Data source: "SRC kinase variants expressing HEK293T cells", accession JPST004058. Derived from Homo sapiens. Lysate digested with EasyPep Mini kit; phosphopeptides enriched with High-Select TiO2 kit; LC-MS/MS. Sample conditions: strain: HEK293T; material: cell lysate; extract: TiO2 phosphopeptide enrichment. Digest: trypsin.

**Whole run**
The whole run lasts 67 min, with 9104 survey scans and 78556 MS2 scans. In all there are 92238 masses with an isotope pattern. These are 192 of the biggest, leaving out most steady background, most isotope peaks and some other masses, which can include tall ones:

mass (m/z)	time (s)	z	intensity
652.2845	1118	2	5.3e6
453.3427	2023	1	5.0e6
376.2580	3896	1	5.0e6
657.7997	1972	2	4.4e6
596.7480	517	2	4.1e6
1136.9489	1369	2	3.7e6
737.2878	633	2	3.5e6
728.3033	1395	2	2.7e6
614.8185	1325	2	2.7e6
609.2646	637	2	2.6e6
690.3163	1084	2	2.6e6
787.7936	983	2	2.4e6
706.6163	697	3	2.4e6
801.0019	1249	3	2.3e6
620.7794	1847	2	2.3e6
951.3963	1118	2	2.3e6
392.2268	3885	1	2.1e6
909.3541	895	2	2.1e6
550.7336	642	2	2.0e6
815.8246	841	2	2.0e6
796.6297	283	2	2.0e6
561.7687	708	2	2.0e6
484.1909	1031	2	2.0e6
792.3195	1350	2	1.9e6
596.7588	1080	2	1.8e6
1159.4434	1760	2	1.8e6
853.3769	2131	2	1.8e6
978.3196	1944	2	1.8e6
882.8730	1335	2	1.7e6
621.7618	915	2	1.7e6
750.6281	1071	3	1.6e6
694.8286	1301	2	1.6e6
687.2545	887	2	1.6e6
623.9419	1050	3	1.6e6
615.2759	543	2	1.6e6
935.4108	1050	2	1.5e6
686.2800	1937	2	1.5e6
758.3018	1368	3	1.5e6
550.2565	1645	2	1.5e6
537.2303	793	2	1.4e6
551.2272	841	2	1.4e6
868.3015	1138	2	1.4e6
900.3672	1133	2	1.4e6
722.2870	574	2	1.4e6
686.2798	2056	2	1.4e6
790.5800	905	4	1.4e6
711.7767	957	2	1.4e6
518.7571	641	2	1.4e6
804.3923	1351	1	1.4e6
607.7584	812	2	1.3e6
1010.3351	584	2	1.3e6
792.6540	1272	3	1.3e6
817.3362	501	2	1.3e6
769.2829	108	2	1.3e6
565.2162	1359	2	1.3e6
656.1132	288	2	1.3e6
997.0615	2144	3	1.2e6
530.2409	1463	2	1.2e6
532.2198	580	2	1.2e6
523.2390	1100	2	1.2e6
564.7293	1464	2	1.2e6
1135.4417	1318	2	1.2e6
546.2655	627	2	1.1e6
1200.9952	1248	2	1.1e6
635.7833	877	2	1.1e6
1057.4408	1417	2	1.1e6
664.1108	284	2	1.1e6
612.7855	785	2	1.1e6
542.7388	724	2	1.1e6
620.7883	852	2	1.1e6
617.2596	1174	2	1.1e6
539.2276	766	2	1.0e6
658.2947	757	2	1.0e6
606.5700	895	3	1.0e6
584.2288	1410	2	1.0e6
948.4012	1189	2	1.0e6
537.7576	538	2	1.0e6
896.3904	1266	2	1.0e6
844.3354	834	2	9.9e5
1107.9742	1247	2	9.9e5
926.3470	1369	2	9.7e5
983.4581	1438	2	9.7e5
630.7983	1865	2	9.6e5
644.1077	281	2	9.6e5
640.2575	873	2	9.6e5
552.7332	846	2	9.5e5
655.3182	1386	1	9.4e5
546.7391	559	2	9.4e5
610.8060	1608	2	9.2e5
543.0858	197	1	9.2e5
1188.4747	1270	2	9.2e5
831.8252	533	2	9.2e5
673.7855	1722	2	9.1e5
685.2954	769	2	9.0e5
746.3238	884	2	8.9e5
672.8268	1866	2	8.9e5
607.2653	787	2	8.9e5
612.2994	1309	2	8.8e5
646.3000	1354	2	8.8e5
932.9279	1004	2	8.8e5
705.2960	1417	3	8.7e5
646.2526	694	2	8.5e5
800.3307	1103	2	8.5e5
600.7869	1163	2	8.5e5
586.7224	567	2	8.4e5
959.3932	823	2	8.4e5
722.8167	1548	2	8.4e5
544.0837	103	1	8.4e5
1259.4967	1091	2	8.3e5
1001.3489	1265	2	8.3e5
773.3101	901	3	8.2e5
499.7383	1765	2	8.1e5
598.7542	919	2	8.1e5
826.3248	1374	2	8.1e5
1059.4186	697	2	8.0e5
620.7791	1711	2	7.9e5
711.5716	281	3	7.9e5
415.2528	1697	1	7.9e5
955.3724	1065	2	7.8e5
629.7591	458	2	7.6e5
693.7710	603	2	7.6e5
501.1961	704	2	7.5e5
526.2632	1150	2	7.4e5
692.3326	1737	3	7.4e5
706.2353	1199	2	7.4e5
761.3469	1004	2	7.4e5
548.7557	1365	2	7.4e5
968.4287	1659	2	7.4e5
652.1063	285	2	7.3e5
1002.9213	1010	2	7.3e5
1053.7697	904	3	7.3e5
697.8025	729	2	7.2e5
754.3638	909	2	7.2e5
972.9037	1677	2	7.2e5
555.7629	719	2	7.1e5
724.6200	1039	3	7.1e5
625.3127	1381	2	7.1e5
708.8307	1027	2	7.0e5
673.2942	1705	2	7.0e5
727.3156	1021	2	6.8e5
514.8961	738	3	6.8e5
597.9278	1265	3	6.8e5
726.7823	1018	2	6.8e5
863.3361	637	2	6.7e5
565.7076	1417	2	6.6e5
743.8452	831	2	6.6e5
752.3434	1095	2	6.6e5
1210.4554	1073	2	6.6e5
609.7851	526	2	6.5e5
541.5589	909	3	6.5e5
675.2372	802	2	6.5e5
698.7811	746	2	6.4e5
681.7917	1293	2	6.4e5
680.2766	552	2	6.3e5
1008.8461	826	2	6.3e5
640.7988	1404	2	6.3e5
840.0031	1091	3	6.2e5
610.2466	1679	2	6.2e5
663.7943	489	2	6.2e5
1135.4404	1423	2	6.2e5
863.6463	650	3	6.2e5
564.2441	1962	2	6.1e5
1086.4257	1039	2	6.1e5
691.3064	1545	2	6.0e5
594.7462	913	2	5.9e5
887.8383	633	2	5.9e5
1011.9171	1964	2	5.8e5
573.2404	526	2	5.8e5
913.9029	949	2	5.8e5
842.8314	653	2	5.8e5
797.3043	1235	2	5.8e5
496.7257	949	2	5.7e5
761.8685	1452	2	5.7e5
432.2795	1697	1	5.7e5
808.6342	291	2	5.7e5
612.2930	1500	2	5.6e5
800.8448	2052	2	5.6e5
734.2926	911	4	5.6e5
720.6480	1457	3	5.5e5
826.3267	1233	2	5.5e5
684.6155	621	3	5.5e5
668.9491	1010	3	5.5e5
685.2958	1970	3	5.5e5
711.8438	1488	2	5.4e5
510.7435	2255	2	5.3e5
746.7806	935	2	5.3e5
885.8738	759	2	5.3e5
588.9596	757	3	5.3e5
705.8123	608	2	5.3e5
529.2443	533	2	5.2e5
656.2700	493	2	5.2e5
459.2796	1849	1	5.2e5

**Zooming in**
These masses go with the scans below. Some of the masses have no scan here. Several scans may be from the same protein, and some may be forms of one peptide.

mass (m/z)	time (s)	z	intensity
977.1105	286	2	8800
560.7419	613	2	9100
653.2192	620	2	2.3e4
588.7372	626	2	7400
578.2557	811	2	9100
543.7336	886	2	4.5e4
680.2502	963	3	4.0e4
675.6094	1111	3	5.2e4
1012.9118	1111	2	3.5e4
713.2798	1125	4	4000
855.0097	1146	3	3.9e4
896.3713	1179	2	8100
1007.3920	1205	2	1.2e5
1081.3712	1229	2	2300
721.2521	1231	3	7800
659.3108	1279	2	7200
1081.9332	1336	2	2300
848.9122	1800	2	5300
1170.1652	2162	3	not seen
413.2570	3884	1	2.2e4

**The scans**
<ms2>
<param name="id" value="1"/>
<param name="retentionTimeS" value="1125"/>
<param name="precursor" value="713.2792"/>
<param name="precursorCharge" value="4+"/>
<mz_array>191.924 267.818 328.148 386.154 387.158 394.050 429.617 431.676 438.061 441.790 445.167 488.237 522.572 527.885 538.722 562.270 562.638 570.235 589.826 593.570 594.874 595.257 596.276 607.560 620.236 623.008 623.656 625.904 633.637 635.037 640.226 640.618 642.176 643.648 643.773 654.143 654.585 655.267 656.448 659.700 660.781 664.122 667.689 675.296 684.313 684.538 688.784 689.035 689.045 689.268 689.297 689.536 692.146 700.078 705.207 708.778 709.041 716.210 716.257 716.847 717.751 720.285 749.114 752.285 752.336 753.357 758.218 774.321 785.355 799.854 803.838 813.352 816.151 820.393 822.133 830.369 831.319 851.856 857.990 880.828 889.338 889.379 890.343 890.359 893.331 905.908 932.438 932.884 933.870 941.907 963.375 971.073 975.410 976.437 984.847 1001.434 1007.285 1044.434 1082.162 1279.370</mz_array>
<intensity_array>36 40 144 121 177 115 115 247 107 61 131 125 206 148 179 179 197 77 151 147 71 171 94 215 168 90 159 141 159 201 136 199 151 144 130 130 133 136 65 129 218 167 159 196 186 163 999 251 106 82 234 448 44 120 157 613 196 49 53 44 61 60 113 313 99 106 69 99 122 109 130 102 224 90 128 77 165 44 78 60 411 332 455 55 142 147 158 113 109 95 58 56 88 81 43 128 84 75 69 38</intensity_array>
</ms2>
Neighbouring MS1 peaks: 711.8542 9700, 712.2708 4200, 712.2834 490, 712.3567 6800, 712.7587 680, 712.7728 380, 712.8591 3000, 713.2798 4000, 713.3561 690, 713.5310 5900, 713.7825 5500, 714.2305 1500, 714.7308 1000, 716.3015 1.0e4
Best hit: DRDYSDHPSGGSY(ph)RDSYESYGNSR (30%); alternatively DRDYSDHPSGGSYRDS(ph)YESYGNSR (10%); alternatively DRDYSDHPSGGSYRDSY(ph)ESYGNSR (10%); alternatively DRDYSDHPS(ph)GGSYRDSYESYGNSR (5%)
The site of the modification is ambiguous.
Ion assignments (top candidate): 688.784: precursor-H3PO4++++; 708.778: precursor-H2O++++; 890.343: b7+ 13C; 889.338: b7+; 752.285: b6+; 689.035: precursor-H3PO4++++ 13C; 387.158: b3+; 620.236: b5-NH3+; 625.904: b16+++; 654.585: y17+++; 445.167: b7++; 596.276: y5+; 975.410: y8+; 1044.434: y9-H2O+; 880.828: y15-NH3++

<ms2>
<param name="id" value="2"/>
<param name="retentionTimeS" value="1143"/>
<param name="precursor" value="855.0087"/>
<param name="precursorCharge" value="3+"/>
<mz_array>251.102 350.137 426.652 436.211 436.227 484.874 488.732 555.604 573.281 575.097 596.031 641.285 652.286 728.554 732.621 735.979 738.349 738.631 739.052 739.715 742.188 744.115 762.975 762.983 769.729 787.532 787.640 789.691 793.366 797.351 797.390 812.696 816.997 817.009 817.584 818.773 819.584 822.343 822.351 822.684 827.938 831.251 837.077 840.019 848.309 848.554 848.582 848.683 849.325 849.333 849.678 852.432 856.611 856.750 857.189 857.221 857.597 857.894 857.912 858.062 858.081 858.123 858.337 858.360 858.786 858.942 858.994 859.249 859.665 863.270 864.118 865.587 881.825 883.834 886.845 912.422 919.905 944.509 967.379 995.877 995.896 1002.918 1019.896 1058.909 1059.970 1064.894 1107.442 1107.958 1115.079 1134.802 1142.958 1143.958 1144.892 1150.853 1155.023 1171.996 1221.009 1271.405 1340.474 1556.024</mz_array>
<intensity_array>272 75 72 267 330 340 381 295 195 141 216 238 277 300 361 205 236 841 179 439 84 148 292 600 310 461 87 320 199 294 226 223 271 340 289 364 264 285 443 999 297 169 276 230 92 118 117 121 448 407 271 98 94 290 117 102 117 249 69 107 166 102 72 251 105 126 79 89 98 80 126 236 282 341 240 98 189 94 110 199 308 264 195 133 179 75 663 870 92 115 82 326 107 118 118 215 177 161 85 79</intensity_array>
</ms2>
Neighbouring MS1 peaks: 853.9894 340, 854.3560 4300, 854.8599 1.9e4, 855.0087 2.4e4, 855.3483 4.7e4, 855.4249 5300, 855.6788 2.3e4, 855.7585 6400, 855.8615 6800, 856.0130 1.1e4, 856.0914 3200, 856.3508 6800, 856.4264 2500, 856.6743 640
Best hit: DYAPPPRDY(ph)TY(ph)RDYGHSSSR (80%); alternatively DYAPPPRDY(ph)TYRDY(ph)GHSSSR (10%); alternatively DYAPPPRDYTY(ph)RDY(ph)GHSSSR (5%)
The site of the modification is ambiguous.
Ion assignments (top candidate): 822.684: precursor-H3PO4+++ 13C; 738.631: y17+++; 1107.442: y17++; 822.351: precursor-H3PO4+++; 849.333: precursor-NH3+++; 251.102: a2+; 436.211: y4+; 641.285: b6+; 797.390: b7+; 793.366: y7+; 995.877: b15++; 573.281: y5+; 1058.909: y16++; 967.379: b14++; 912.422: b8+; 1142.958: y18++; 350.137: b3+

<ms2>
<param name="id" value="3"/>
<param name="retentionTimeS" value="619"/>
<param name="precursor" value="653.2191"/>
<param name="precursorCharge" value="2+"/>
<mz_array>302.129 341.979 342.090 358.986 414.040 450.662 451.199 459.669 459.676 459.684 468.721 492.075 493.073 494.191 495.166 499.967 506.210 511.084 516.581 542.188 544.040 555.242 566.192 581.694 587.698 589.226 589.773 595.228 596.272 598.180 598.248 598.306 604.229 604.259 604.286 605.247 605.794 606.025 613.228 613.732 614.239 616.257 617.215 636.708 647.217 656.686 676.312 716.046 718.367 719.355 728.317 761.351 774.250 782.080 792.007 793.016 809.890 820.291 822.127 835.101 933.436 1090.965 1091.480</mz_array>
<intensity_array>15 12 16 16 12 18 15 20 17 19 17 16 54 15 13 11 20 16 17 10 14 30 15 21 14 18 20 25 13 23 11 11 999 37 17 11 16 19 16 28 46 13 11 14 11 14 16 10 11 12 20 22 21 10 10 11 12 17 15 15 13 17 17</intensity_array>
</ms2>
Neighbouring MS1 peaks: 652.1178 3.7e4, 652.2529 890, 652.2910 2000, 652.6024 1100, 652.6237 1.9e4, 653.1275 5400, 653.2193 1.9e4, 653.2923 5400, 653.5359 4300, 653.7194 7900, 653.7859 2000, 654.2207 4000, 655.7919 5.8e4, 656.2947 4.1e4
Best hit: GYS(ph)DRDGY(ph)GR (65%); alternatively GY(ph)SDRDGY(ph)GR (25%)
The site of the modification is ambiguous.
Ion assignments (top candidate): 604.229: precursor-H3PO4++; 774.250: b6+; 459.676: y7++; 494.191: y8-H3PO4++; 647.217: y5+

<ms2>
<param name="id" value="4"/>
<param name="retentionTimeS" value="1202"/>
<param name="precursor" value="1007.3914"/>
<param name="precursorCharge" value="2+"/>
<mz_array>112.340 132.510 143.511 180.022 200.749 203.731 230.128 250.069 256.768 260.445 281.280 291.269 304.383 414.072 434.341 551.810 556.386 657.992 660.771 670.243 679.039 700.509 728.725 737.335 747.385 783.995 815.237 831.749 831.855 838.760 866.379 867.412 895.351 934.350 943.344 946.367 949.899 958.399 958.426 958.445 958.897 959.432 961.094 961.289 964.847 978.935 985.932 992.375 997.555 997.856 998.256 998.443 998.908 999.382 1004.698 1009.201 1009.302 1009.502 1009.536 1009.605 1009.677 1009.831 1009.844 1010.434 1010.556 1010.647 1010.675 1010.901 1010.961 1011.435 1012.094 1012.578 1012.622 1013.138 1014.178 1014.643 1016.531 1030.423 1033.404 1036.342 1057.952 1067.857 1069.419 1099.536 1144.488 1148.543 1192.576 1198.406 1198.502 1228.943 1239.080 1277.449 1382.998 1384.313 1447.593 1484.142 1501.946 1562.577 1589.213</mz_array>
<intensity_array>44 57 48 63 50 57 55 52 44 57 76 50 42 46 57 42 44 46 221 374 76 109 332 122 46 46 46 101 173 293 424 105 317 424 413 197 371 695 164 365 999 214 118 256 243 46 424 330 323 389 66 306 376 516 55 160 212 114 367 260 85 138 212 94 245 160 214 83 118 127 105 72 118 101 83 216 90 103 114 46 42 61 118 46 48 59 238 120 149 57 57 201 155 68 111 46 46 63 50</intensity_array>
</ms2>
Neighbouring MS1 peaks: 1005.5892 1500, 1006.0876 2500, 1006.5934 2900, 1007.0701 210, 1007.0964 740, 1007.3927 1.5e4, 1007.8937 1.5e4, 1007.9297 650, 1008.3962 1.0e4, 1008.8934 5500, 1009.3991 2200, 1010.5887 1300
Best hit: KS(ph)SADTEFSDEC(cam)TTAER (40%); alternatively KSS(ph)ADTEFSDEC(cam)TTAER (25%); alternatively KSSADT(ph)EFSDEC(cam)TTAER (15%)
The site of the modification is ambiguous.
Ion assignments (top candidate): 958.897: precursor-H3PO4++ 13C; 958.399: precursor-H3PO4++; 866.379: y7+; 934.350: y16-H2O++; 943.344: y16++; 998.908: precursor-NH3++; 670.243: b6+; 1277.449: b11+; 946.367: b8+; 1198.502: y10-NH3+; 737.335: y6+; 1033.404: b9+

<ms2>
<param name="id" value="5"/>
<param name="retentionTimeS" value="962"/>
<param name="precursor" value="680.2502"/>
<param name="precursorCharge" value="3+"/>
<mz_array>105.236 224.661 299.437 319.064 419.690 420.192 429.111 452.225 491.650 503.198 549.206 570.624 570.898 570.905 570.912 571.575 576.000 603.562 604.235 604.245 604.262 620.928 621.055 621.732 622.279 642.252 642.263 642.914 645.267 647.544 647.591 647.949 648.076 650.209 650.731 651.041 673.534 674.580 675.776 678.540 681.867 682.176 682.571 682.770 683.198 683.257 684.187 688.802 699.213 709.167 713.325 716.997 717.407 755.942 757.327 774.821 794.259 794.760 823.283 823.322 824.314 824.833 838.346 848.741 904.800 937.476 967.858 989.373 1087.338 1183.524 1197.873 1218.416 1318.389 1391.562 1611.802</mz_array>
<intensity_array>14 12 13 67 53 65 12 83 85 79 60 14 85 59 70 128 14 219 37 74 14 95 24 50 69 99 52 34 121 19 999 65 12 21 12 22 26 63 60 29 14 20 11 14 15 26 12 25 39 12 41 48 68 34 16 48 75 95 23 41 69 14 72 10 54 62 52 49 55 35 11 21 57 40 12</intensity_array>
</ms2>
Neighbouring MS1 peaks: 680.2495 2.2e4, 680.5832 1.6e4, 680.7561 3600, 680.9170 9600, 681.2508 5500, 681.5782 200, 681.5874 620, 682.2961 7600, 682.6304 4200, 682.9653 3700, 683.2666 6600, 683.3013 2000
Best hit: DDYPSRGY(ph)S(ph)DRDGYGR (70%); alternatively DDY(ph)PSRGYS(ph)DRDGYGR (10%); alternatively DDYPS(ph)RGYS(ph)DRDGYGR (5%)
The site of the modification is ambiguous.
Ion assignments (top candidate): 647.591: precursor-H3PO4+++; 603.562: y14+++; 794.760: b12++ 13C; 452.225: y4+; 503.198: y8++; 794.259: b12++; 674.580: precursor-NH3+++; 549.206: y13+++; 419.690: y7++; 823.322: y13++; 604.235: y10-H3PO4++; 1218.416: b10-H3PO4+

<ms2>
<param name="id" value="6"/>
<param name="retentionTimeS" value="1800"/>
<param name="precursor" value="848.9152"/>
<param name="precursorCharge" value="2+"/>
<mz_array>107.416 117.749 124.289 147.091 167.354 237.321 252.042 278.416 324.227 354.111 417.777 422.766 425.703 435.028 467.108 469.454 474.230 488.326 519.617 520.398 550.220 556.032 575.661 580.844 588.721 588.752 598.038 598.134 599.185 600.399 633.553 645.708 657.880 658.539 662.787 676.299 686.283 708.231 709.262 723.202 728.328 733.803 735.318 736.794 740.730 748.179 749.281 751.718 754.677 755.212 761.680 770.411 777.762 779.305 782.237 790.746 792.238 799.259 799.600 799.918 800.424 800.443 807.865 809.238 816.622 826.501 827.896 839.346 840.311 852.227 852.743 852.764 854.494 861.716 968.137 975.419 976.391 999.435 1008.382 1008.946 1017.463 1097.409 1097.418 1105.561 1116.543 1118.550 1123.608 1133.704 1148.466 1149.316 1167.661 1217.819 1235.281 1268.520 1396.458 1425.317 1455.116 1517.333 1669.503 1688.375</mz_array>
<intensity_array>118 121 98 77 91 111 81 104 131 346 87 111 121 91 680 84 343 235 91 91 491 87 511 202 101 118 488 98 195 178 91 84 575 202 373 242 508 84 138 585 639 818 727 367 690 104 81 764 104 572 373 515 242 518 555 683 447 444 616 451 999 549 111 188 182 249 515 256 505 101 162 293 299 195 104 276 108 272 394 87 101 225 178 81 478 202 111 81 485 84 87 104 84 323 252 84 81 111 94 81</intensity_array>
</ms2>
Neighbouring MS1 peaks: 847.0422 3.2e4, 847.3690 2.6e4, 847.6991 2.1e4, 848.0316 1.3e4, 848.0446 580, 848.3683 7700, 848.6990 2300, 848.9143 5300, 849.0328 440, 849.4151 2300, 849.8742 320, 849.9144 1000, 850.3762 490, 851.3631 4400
Best hit: TESRS(ph)TEPELIQVK (20%); alternatively TESRST(ph)EPELIQVK (20%); alternatively T(ph)ESRSTEPELIQVK (15%)
The site of the modification is ambiguous.
Ion assignments (top candidate): 799.918: precursor-H3PO4++; 474.230: b4+; 999.435: b9-H3PO4+; 826.501: y7+; 600.399: y5+; 1097.418: b9+

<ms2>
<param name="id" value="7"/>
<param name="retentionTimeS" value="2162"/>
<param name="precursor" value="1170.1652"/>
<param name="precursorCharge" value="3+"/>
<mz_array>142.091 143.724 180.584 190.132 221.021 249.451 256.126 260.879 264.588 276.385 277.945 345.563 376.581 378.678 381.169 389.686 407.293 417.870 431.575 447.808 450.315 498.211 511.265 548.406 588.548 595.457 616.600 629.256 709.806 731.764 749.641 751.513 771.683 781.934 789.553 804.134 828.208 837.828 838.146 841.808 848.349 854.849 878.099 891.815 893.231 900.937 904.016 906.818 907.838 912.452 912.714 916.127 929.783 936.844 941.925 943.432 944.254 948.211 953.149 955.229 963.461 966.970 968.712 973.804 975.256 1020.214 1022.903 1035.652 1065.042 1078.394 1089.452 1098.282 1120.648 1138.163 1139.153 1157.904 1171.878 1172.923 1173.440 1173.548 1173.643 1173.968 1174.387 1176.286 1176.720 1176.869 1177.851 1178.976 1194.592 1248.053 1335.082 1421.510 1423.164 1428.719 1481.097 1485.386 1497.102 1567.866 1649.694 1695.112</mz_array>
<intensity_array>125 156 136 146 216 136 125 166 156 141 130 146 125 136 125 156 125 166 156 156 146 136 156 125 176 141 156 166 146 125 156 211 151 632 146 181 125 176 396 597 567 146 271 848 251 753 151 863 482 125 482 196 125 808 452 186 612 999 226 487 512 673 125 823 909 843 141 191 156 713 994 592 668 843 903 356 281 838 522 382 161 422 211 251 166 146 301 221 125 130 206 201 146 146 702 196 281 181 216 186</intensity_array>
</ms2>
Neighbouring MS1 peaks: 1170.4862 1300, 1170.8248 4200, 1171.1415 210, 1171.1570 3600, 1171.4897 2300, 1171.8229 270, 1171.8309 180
Best hit: unassigned

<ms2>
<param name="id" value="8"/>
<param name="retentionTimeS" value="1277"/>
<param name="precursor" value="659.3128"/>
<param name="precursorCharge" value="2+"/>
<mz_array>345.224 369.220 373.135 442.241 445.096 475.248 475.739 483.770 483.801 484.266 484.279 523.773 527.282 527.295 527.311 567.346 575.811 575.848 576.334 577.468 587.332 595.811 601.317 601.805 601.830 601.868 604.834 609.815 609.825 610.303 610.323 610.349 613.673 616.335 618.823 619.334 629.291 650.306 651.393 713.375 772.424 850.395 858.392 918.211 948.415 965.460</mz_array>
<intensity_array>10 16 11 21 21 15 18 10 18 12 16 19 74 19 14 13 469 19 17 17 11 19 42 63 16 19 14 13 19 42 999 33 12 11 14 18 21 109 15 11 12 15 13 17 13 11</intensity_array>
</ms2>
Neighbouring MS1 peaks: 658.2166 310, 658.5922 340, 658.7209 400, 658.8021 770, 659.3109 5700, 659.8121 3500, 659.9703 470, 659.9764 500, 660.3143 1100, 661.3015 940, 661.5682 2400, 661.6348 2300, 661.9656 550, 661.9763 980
Best hit: S(ph)PSPRPNMPVR (85%)
Ion assignments: 610.323: precursor-H3PO4++; 575.811: y10++; 650.306: precursor-H2O++; 527.282: y9++; 475.248: y8-NH3++; 484.266: y4-H2O+; 713.375: y6+; 616.335: y5+; 483.770: y8++

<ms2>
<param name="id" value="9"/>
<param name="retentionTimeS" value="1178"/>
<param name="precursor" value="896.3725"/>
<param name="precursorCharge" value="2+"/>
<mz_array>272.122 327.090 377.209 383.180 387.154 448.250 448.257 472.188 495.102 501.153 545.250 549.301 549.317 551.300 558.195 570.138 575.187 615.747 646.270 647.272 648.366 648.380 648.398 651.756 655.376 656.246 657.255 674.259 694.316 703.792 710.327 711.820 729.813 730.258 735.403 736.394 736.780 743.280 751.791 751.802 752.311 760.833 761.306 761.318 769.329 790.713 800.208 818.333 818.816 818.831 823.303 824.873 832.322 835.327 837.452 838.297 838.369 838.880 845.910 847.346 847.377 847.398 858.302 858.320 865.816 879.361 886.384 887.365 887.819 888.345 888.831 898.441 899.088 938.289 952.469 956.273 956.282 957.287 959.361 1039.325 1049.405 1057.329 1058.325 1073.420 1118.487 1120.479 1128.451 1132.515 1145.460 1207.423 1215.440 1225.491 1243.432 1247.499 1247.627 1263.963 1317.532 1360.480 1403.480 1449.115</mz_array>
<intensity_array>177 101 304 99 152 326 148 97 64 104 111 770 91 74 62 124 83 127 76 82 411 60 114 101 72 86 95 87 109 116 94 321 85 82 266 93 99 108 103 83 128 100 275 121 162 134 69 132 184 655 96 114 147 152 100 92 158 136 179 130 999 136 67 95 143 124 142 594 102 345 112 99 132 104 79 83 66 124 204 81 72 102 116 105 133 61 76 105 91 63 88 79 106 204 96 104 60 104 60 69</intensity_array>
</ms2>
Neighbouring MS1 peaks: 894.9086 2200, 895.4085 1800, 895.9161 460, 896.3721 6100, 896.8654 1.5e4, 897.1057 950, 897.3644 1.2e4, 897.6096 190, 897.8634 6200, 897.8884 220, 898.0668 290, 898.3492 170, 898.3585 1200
Best hit: GVDDGTES(ph)DTSVTATTR (90%); alternatively GVDDGTESDT(ph)SVTATTR (5%)
The site of the modification is ambiguous.
Ion assignments (top candidate): 847.377: precursor-H3PO4++; 549.301: y5+; 887.365: precursor-H2O++; 648.366: y6+; 448.250: y4+; 711.820: y14-H3PO4++; 377.209: y3+; 735.403: y7+; 1247.499: y11+; 959.361: b10-H3PO4+; 272.122: b3+; 769.329: y15-H3PO4++; 387.154: b4+; 1118.487: y10+; 818.333: y15++; 615.747: y11-NH3++; 1058.325: b10+ 13C; 743.280: b8-H3PO4+; 1243.432: b12+; 938.289: b9-H2O+; 1057.329: b10+; 1145.460: b12-H3PO4+; 1215.440: a12+; 674.259: b7+; 656.246: b7-H2O+; 751.802: y14-H2O++; 1039.325: b10-H2O+; 646.270: a7+; 858.302: b9-H3PO4+; 956.282: b9+; 1317.532: b14-H3PO4+

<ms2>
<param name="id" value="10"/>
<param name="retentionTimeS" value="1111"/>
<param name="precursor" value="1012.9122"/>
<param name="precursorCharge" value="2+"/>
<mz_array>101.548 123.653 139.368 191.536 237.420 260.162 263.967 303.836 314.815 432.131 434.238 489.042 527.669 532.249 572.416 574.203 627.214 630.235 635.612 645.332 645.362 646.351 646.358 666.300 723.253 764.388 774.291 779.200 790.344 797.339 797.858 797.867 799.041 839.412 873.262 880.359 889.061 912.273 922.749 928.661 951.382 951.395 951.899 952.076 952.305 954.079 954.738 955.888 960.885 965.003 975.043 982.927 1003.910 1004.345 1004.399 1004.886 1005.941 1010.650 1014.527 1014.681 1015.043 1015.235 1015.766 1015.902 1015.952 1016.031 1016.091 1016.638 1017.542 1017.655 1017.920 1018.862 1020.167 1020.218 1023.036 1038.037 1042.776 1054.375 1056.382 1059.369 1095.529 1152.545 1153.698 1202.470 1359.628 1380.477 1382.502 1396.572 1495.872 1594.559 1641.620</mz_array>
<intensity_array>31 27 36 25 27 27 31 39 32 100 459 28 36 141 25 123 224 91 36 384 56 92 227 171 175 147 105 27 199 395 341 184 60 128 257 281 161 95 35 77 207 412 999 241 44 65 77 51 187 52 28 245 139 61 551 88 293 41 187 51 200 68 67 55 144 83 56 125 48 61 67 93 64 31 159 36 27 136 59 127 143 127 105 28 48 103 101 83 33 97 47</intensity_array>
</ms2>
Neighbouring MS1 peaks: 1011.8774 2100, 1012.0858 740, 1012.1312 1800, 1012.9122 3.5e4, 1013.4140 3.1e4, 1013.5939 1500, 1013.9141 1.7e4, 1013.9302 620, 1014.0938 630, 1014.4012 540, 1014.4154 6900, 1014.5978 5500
Best hit: NDSDPTY(ph)GQQGHPNTWK (99%)
Ion assignments: 1004.399: precursor-NH3++; 434.238: y3+; 797.339: y13++; 645.332: y5+; 873.262: b7+; 627.214: PTY(ph)GQ internal; 764.388: y6-H2O+; 1095.529: y9+; 1003.910: precursor-H2O++; 839.412: y7+; 1152.545: y10+; 1380.477: b12+; 432.131: b4+; 912.273: b8-H2O+; 630.235: b6+; 955.888: y16++

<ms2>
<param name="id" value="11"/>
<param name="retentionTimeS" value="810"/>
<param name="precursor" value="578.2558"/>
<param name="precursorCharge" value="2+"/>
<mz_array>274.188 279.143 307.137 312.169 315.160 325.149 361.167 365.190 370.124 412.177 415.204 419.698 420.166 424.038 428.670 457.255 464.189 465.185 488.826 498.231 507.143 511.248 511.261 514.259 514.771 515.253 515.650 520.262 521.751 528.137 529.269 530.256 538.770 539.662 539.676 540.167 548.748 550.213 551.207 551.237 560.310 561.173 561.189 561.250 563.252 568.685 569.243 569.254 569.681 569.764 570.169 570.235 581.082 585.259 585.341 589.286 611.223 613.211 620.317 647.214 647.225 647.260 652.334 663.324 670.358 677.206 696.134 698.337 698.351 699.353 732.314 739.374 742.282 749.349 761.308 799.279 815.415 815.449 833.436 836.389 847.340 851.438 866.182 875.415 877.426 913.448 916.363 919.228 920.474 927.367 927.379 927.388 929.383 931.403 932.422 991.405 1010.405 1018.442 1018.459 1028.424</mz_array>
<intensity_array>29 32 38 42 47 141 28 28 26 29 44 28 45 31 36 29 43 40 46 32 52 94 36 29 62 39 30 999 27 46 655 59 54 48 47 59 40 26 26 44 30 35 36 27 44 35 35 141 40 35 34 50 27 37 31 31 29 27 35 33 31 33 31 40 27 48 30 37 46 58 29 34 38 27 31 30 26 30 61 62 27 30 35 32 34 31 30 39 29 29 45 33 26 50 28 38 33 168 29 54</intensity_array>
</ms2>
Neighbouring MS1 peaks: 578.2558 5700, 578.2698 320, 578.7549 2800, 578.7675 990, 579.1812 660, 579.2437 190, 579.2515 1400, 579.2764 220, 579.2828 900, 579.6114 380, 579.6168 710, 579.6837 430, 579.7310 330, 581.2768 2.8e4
Best hit: HSSSVSLS(ph)SGK (50%); alternatively HSSSVSLSS(ph)GK (40%)
The site of the modification is ambiguous.
Ion assignments (top candidate): 529.269: precursor-H3PO4++; 1018.442: y10+; 569.254: precursor-H2O++; 833.436: y9-H3PO4+; 931.403: y9+; 698.351: b7+; 991.405: b10-H2O+; 585.259: b6+; 498.231: b5+; 560.310: y6-H3PO4+; 920.474: y10-H3PO4+; 847.340: b8-H2O+

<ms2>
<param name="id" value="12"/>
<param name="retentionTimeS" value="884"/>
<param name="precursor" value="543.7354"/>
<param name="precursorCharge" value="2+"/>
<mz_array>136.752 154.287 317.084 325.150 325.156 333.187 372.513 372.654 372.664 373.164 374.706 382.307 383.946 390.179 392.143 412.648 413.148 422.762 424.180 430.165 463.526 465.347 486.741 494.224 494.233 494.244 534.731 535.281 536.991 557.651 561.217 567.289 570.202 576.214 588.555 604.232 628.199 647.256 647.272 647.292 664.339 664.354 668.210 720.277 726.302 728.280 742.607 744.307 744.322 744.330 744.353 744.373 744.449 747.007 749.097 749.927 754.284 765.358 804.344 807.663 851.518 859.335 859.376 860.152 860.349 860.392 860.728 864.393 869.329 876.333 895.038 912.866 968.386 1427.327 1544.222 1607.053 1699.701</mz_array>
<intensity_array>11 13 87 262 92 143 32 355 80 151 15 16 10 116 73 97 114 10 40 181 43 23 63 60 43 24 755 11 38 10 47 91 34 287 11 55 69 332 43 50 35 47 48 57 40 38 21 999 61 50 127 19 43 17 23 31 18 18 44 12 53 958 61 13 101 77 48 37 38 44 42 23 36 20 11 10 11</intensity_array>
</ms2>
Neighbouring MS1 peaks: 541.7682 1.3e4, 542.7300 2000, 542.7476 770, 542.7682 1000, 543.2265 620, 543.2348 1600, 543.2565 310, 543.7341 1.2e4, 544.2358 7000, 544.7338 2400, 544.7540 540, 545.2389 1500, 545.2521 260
Best hit: QVDPAY(ph)TGR (99%)
Ion assignments: 744.307: y6+; 859.335: y7+; 534.731: precursor-H2O++; 372.654: y6++; 647.256: y5+; 576.214: y4+; 325.150: b3-H2O+; 430.165: y7++; 333.187: y3+; 494.224: b5-NH3+; 726.302: y6-H2O+; 754.284: b6+

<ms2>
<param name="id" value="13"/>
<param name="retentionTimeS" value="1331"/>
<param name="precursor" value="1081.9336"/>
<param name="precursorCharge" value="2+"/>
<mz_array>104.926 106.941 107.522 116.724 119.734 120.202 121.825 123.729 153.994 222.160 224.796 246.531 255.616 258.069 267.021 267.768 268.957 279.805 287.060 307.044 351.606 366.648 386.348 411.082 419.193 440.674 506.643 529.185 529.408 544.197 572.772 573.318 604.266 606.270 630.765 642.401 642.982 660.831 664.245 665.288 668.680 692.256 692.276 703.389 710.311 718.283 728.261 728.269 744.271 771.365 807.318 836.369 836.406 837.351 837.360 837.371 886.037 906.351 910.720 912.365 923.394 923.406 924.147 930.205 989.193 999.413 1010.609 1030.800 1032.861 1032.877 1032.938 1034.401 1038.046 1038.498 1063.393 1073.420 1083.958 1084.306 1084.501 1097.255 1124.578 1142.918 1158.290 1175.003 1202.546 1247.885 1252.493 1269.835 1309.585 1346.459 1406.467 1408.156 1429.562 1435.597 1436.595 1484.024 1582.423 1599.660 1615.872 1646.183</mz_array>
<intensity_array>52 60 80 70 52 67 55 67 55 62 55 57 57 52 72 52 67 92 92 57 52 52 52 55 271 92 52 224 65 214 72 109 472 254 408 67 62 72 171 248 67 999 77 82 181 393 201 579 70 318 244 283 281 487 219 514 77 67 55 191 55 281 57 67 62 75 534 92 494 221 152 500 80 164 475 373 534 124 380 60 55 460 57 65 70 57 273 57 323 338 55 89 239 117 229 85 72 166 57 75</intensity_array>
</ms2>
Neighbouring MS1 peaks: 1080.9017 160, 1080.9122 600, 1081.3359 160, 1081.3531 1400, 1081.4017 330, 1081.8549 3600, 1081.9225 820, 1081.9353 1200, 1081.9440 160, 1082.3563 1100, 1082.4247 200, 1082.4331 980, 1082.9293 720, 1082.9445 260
Best hit: STDSSSYPSPC(cam)ASPS(ph)PPSSGK (25%); alternatively STDSSSYPSPC(cam)ASPSPPSS(ph)GK (15%); alternatively STDSSSYPSPC(cam)ASPSPPS(ph)SGK (15%)
The site of the modification is ambiguous.
Ion assignments (top candidate): 728.269: b7+; 1073.420: precursor-NH3++; 836.369: y8+; 807.318: b8-H2O+; 912.365: b9+; 1032.938: precursor-H3PO4++; 1435.597: y14+; 906.351: y9-NH3+; 923.394: y9+

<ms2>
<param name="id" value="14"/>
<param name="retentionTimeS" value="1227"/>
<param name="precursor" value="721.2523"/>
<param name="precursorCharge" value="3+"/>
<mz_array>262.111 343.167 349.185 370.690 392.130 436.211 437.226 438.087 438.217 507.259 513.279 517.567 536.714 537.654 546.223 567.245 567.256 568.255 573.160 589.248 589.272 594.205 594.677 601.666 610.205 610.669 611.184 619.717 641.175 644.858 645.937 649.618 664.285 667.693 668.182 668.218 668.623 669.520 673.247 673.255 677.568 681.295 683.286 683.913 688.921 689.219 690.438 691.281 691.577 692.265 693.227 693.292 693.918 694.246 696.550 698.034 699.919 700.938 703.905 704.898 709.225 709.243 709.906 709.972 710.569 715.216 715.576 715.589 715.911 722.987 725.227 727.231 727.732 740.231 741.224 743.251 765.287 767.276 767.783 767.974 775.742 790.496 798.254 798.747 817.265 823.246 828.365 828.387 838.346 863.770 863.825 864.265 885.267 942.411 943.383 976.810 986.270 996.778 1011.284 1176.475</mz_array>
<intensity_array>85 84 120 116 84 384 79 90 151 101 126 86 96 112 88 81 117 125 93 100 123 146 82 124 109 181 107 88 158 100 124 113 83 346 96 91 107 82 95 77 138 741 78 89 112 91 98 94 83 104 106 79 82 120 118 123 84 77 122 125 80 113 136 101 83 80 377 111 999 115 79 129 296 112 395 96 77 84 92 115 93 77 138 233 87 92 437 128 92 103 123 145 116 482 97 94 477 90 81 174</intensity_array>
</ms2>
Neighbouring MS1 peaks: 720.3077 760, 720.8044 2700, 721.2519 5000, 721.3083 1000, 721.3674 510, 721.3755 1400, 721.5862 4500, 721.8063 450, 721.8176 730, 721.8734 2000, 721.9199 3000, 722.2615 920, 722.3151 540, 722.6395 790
Best hit: GGHM(ox)DDGGY(ph)SM(ox)NFNMSSSR (99%)
Ion assignments: 681.295: y6+; 942.411: y8+; 986.270: b9+; 828.365: y7+; 741.224: b13++; 436.211: y4+; 715.576: precursor-NH3+++; 667.693: b12++; 610.669: b11++; 1176.475: y10+; 864.265: b15++ 13C; 798.254: b14++; 601.666: b11-H2O++; 349.185: y3+; 567.256: y5+; 611.184: b6-H2O+; 863.770: b15++; 536.714: y9-NH3++; 743.251: b8+; 767.783: y13++ 13C; 668.218: b7-H2O+; 699.919: precursor-CH4SO+++; 767.276: y13++; 725.227: b8-H2O+

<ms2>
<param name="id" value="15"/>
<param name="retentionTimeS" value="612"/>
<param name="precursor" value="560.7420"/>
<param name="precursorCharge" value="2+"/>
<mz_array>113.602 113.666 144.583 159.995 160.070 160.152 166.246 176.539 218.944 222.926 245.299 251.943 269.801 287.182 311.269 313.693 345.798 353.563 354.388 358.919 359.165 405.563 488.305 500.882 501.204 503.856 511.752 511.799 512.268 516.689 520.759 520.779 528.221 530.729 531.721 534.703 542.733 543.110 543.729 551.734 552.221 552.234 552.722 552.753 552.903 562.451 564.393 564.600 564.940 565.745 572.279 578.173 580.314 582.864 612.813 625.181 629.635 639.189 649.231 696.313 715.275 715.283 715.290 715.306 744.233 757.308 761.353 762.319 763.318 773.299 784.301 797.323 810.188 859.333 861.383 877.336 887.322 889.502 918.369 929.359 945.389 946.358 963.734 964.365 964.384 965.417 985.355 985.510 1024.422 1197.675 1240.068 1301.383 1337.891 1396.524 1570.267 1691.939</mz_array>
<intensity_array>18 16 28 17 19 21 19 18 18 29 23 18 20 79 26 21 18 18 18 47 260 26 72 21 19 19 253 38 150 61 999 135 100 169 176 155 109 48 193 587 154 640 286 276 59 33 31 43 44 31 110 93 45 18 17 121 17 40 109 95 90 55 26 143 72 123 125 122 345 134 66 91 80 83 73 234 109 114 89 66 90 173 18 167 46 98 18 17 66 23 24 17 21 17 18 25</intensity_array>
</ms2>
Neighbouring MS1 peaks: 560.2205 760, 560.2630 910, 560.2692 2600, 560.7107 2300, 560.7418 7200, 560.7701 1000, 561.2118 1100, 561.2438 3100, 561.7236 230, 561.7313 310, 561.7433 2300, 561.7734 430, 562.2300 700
Best hit: RSDLY(ph)SSGR (99%)
Ion assignments: 552.234: precursor-NH3++; 551.734: precursor-H2O++; 359.165: b3+; 511.752: precursor-H3PO4++; 877.336: y7+; 946.358: b8+; 762.319: y6+; 649.231: y5+; 918.369: a8+; 859.333: y7-H2O+; 784.301: b6-H2O+; 715.283: b5+; 964.384: y8+

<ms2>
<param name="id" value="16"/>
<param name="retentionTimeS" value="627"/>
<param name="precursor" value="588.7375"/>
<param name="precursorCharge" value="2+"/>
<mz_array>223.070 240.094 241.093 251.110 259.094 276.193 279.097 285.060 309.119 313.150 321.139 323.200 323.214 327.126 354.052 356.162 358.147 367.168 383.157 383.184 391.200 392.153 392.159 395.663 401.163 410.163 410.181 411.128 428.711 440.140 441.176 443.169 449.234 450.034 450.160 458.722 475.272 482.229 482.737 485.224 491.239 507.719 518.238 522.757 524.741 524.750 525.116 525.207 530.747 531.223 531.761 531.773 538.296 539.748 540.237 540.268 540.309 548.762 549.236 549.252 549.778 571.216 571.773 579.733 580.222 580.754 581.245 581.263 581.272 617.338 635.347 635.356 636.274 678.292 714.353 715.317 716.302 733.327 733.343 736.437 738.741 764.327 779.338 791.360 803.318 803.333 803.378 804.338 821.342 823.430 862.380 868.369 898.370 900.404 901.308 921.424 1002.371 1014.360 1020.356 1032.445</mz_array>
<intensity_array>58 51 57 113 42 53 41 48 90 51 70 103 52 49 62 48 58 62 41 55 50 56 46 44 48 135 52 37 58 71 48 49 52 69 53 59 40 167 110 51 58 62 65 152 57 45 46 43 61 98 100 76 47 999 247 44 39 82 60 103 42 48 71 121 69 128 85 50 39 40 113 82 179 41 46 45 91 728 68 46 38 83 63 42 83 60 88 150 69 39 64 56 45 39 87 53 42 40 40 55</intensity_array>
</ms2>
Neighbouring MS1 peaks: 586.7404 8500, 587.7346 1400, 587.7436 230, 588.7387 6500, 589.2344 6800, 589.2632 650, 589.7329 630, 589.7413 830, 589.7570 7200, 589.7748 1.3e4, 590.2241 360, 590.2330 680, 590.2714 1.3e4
Best hit: DYPSS(ph)RDTR (50%); alternatively DYPS(ph)SRDTR (40%); alternatively DYPSSRDT(ph)R (5%)
The site of the modification is ambiguous.
Ion assignments (top candidate): 539.748: precursor-H3PO4++; 482.229: y8-H3PO4++; 579.733: precursor-H2O++; 531.223: y8++; 901.308: b7+; 580.222: precursor-NH3++; 803.333: b7-H3PO4+; 391.200: y3+; 441.176: y7-NH3++; 401.163: y6++; 392.159: y6-H2O++; 898.370: y7+; 1002.371: b8+; 279.097: b2+

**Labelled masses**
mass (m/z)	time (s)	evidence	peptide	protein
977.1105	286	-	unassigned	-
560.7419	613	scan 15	RSDLY(ph)SSGR	RBMX
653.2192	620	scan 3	GYS(ph)DRDGY(ph)GR (site uncertain)	RBMX
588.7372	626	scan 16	DYPSS(ph)RDTR (site uncertain)	RBMX (or a close relative)
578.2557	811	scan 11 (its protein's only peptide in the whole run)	HSSSVSLS(ph)SGK (site uncertain)	SLAIN1 (rests on one peptide)
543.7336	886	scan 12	QVDPAY(ph)TGR	EPS15L1
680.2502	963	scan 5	DDYPSRGY(ph)S(ph)DRDGYGR (site uncertain)	RBMX
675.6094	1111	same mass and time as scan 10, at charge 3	NDSDPTY(ph)GQQGHPNTWK	LPP
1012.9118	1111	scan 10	NDSDPTY(ph)GQQGHPNTWK	LPP
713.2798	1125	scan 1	DRDYSDHPSGGSY(ph)RDSYESYGNSR (only a guess)	RBMX (or a close relative), if the peptide is right
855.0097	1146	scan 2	DYAPPPRDY(ph)TY(ph)RDYGHSSSR (site uncertain)	RBMX (or a close relative)
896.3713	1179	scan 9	GVDDGTES(ph)DTSVTATTR (site uncertain)	KMT2A
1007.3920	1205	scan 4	KS(ph)SADTEFSDEC(cam)TTAER (site uncertain)	YTHDC2
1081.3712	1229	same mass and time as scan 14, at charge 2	GGHM(ox)DDGGY(ph)SM(ox)NFNMSSSR	RBMX (or a close relative)
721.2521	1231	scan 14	GGHM(ox)DDGGY(ph)SM(ox)NFNMSSSR	RBMX (or a close relative)
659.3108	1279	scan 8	S(ph)PSPRPNMPVR	YTHDC2
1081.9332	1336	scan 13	STDSSSYPSPC(cam)ASPS(ph)PPSSGK (only a guess)	YTHDC2, if the peptide is right
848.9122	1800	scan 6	TESRS(ph)TEPELIQVK (only a guess)	SLC1A5, if the peptide is right
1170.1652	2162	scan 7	unassigned	-
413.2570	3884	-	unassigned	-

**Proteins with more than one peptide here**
- Scans 2, 3, 5, 14, 15 and 16: 6 peptides of RNA-binding motif protein, X chromosome (RBMX, P38159). These scans cover residues 126-144, 224-268 and 331-339 of its 391 residues. 3 of the peptides could also come from a close relative. Scan 1 may belong here too.
- Scans 4 and 8: 2 peptides of 3'-5' RNA helicase YTHDC2 (YTHDC2, Q9H6S0). These scans cover residues 1200-1216 and 1279-1289 of its 1430 residues. Scan 13 may belong here too.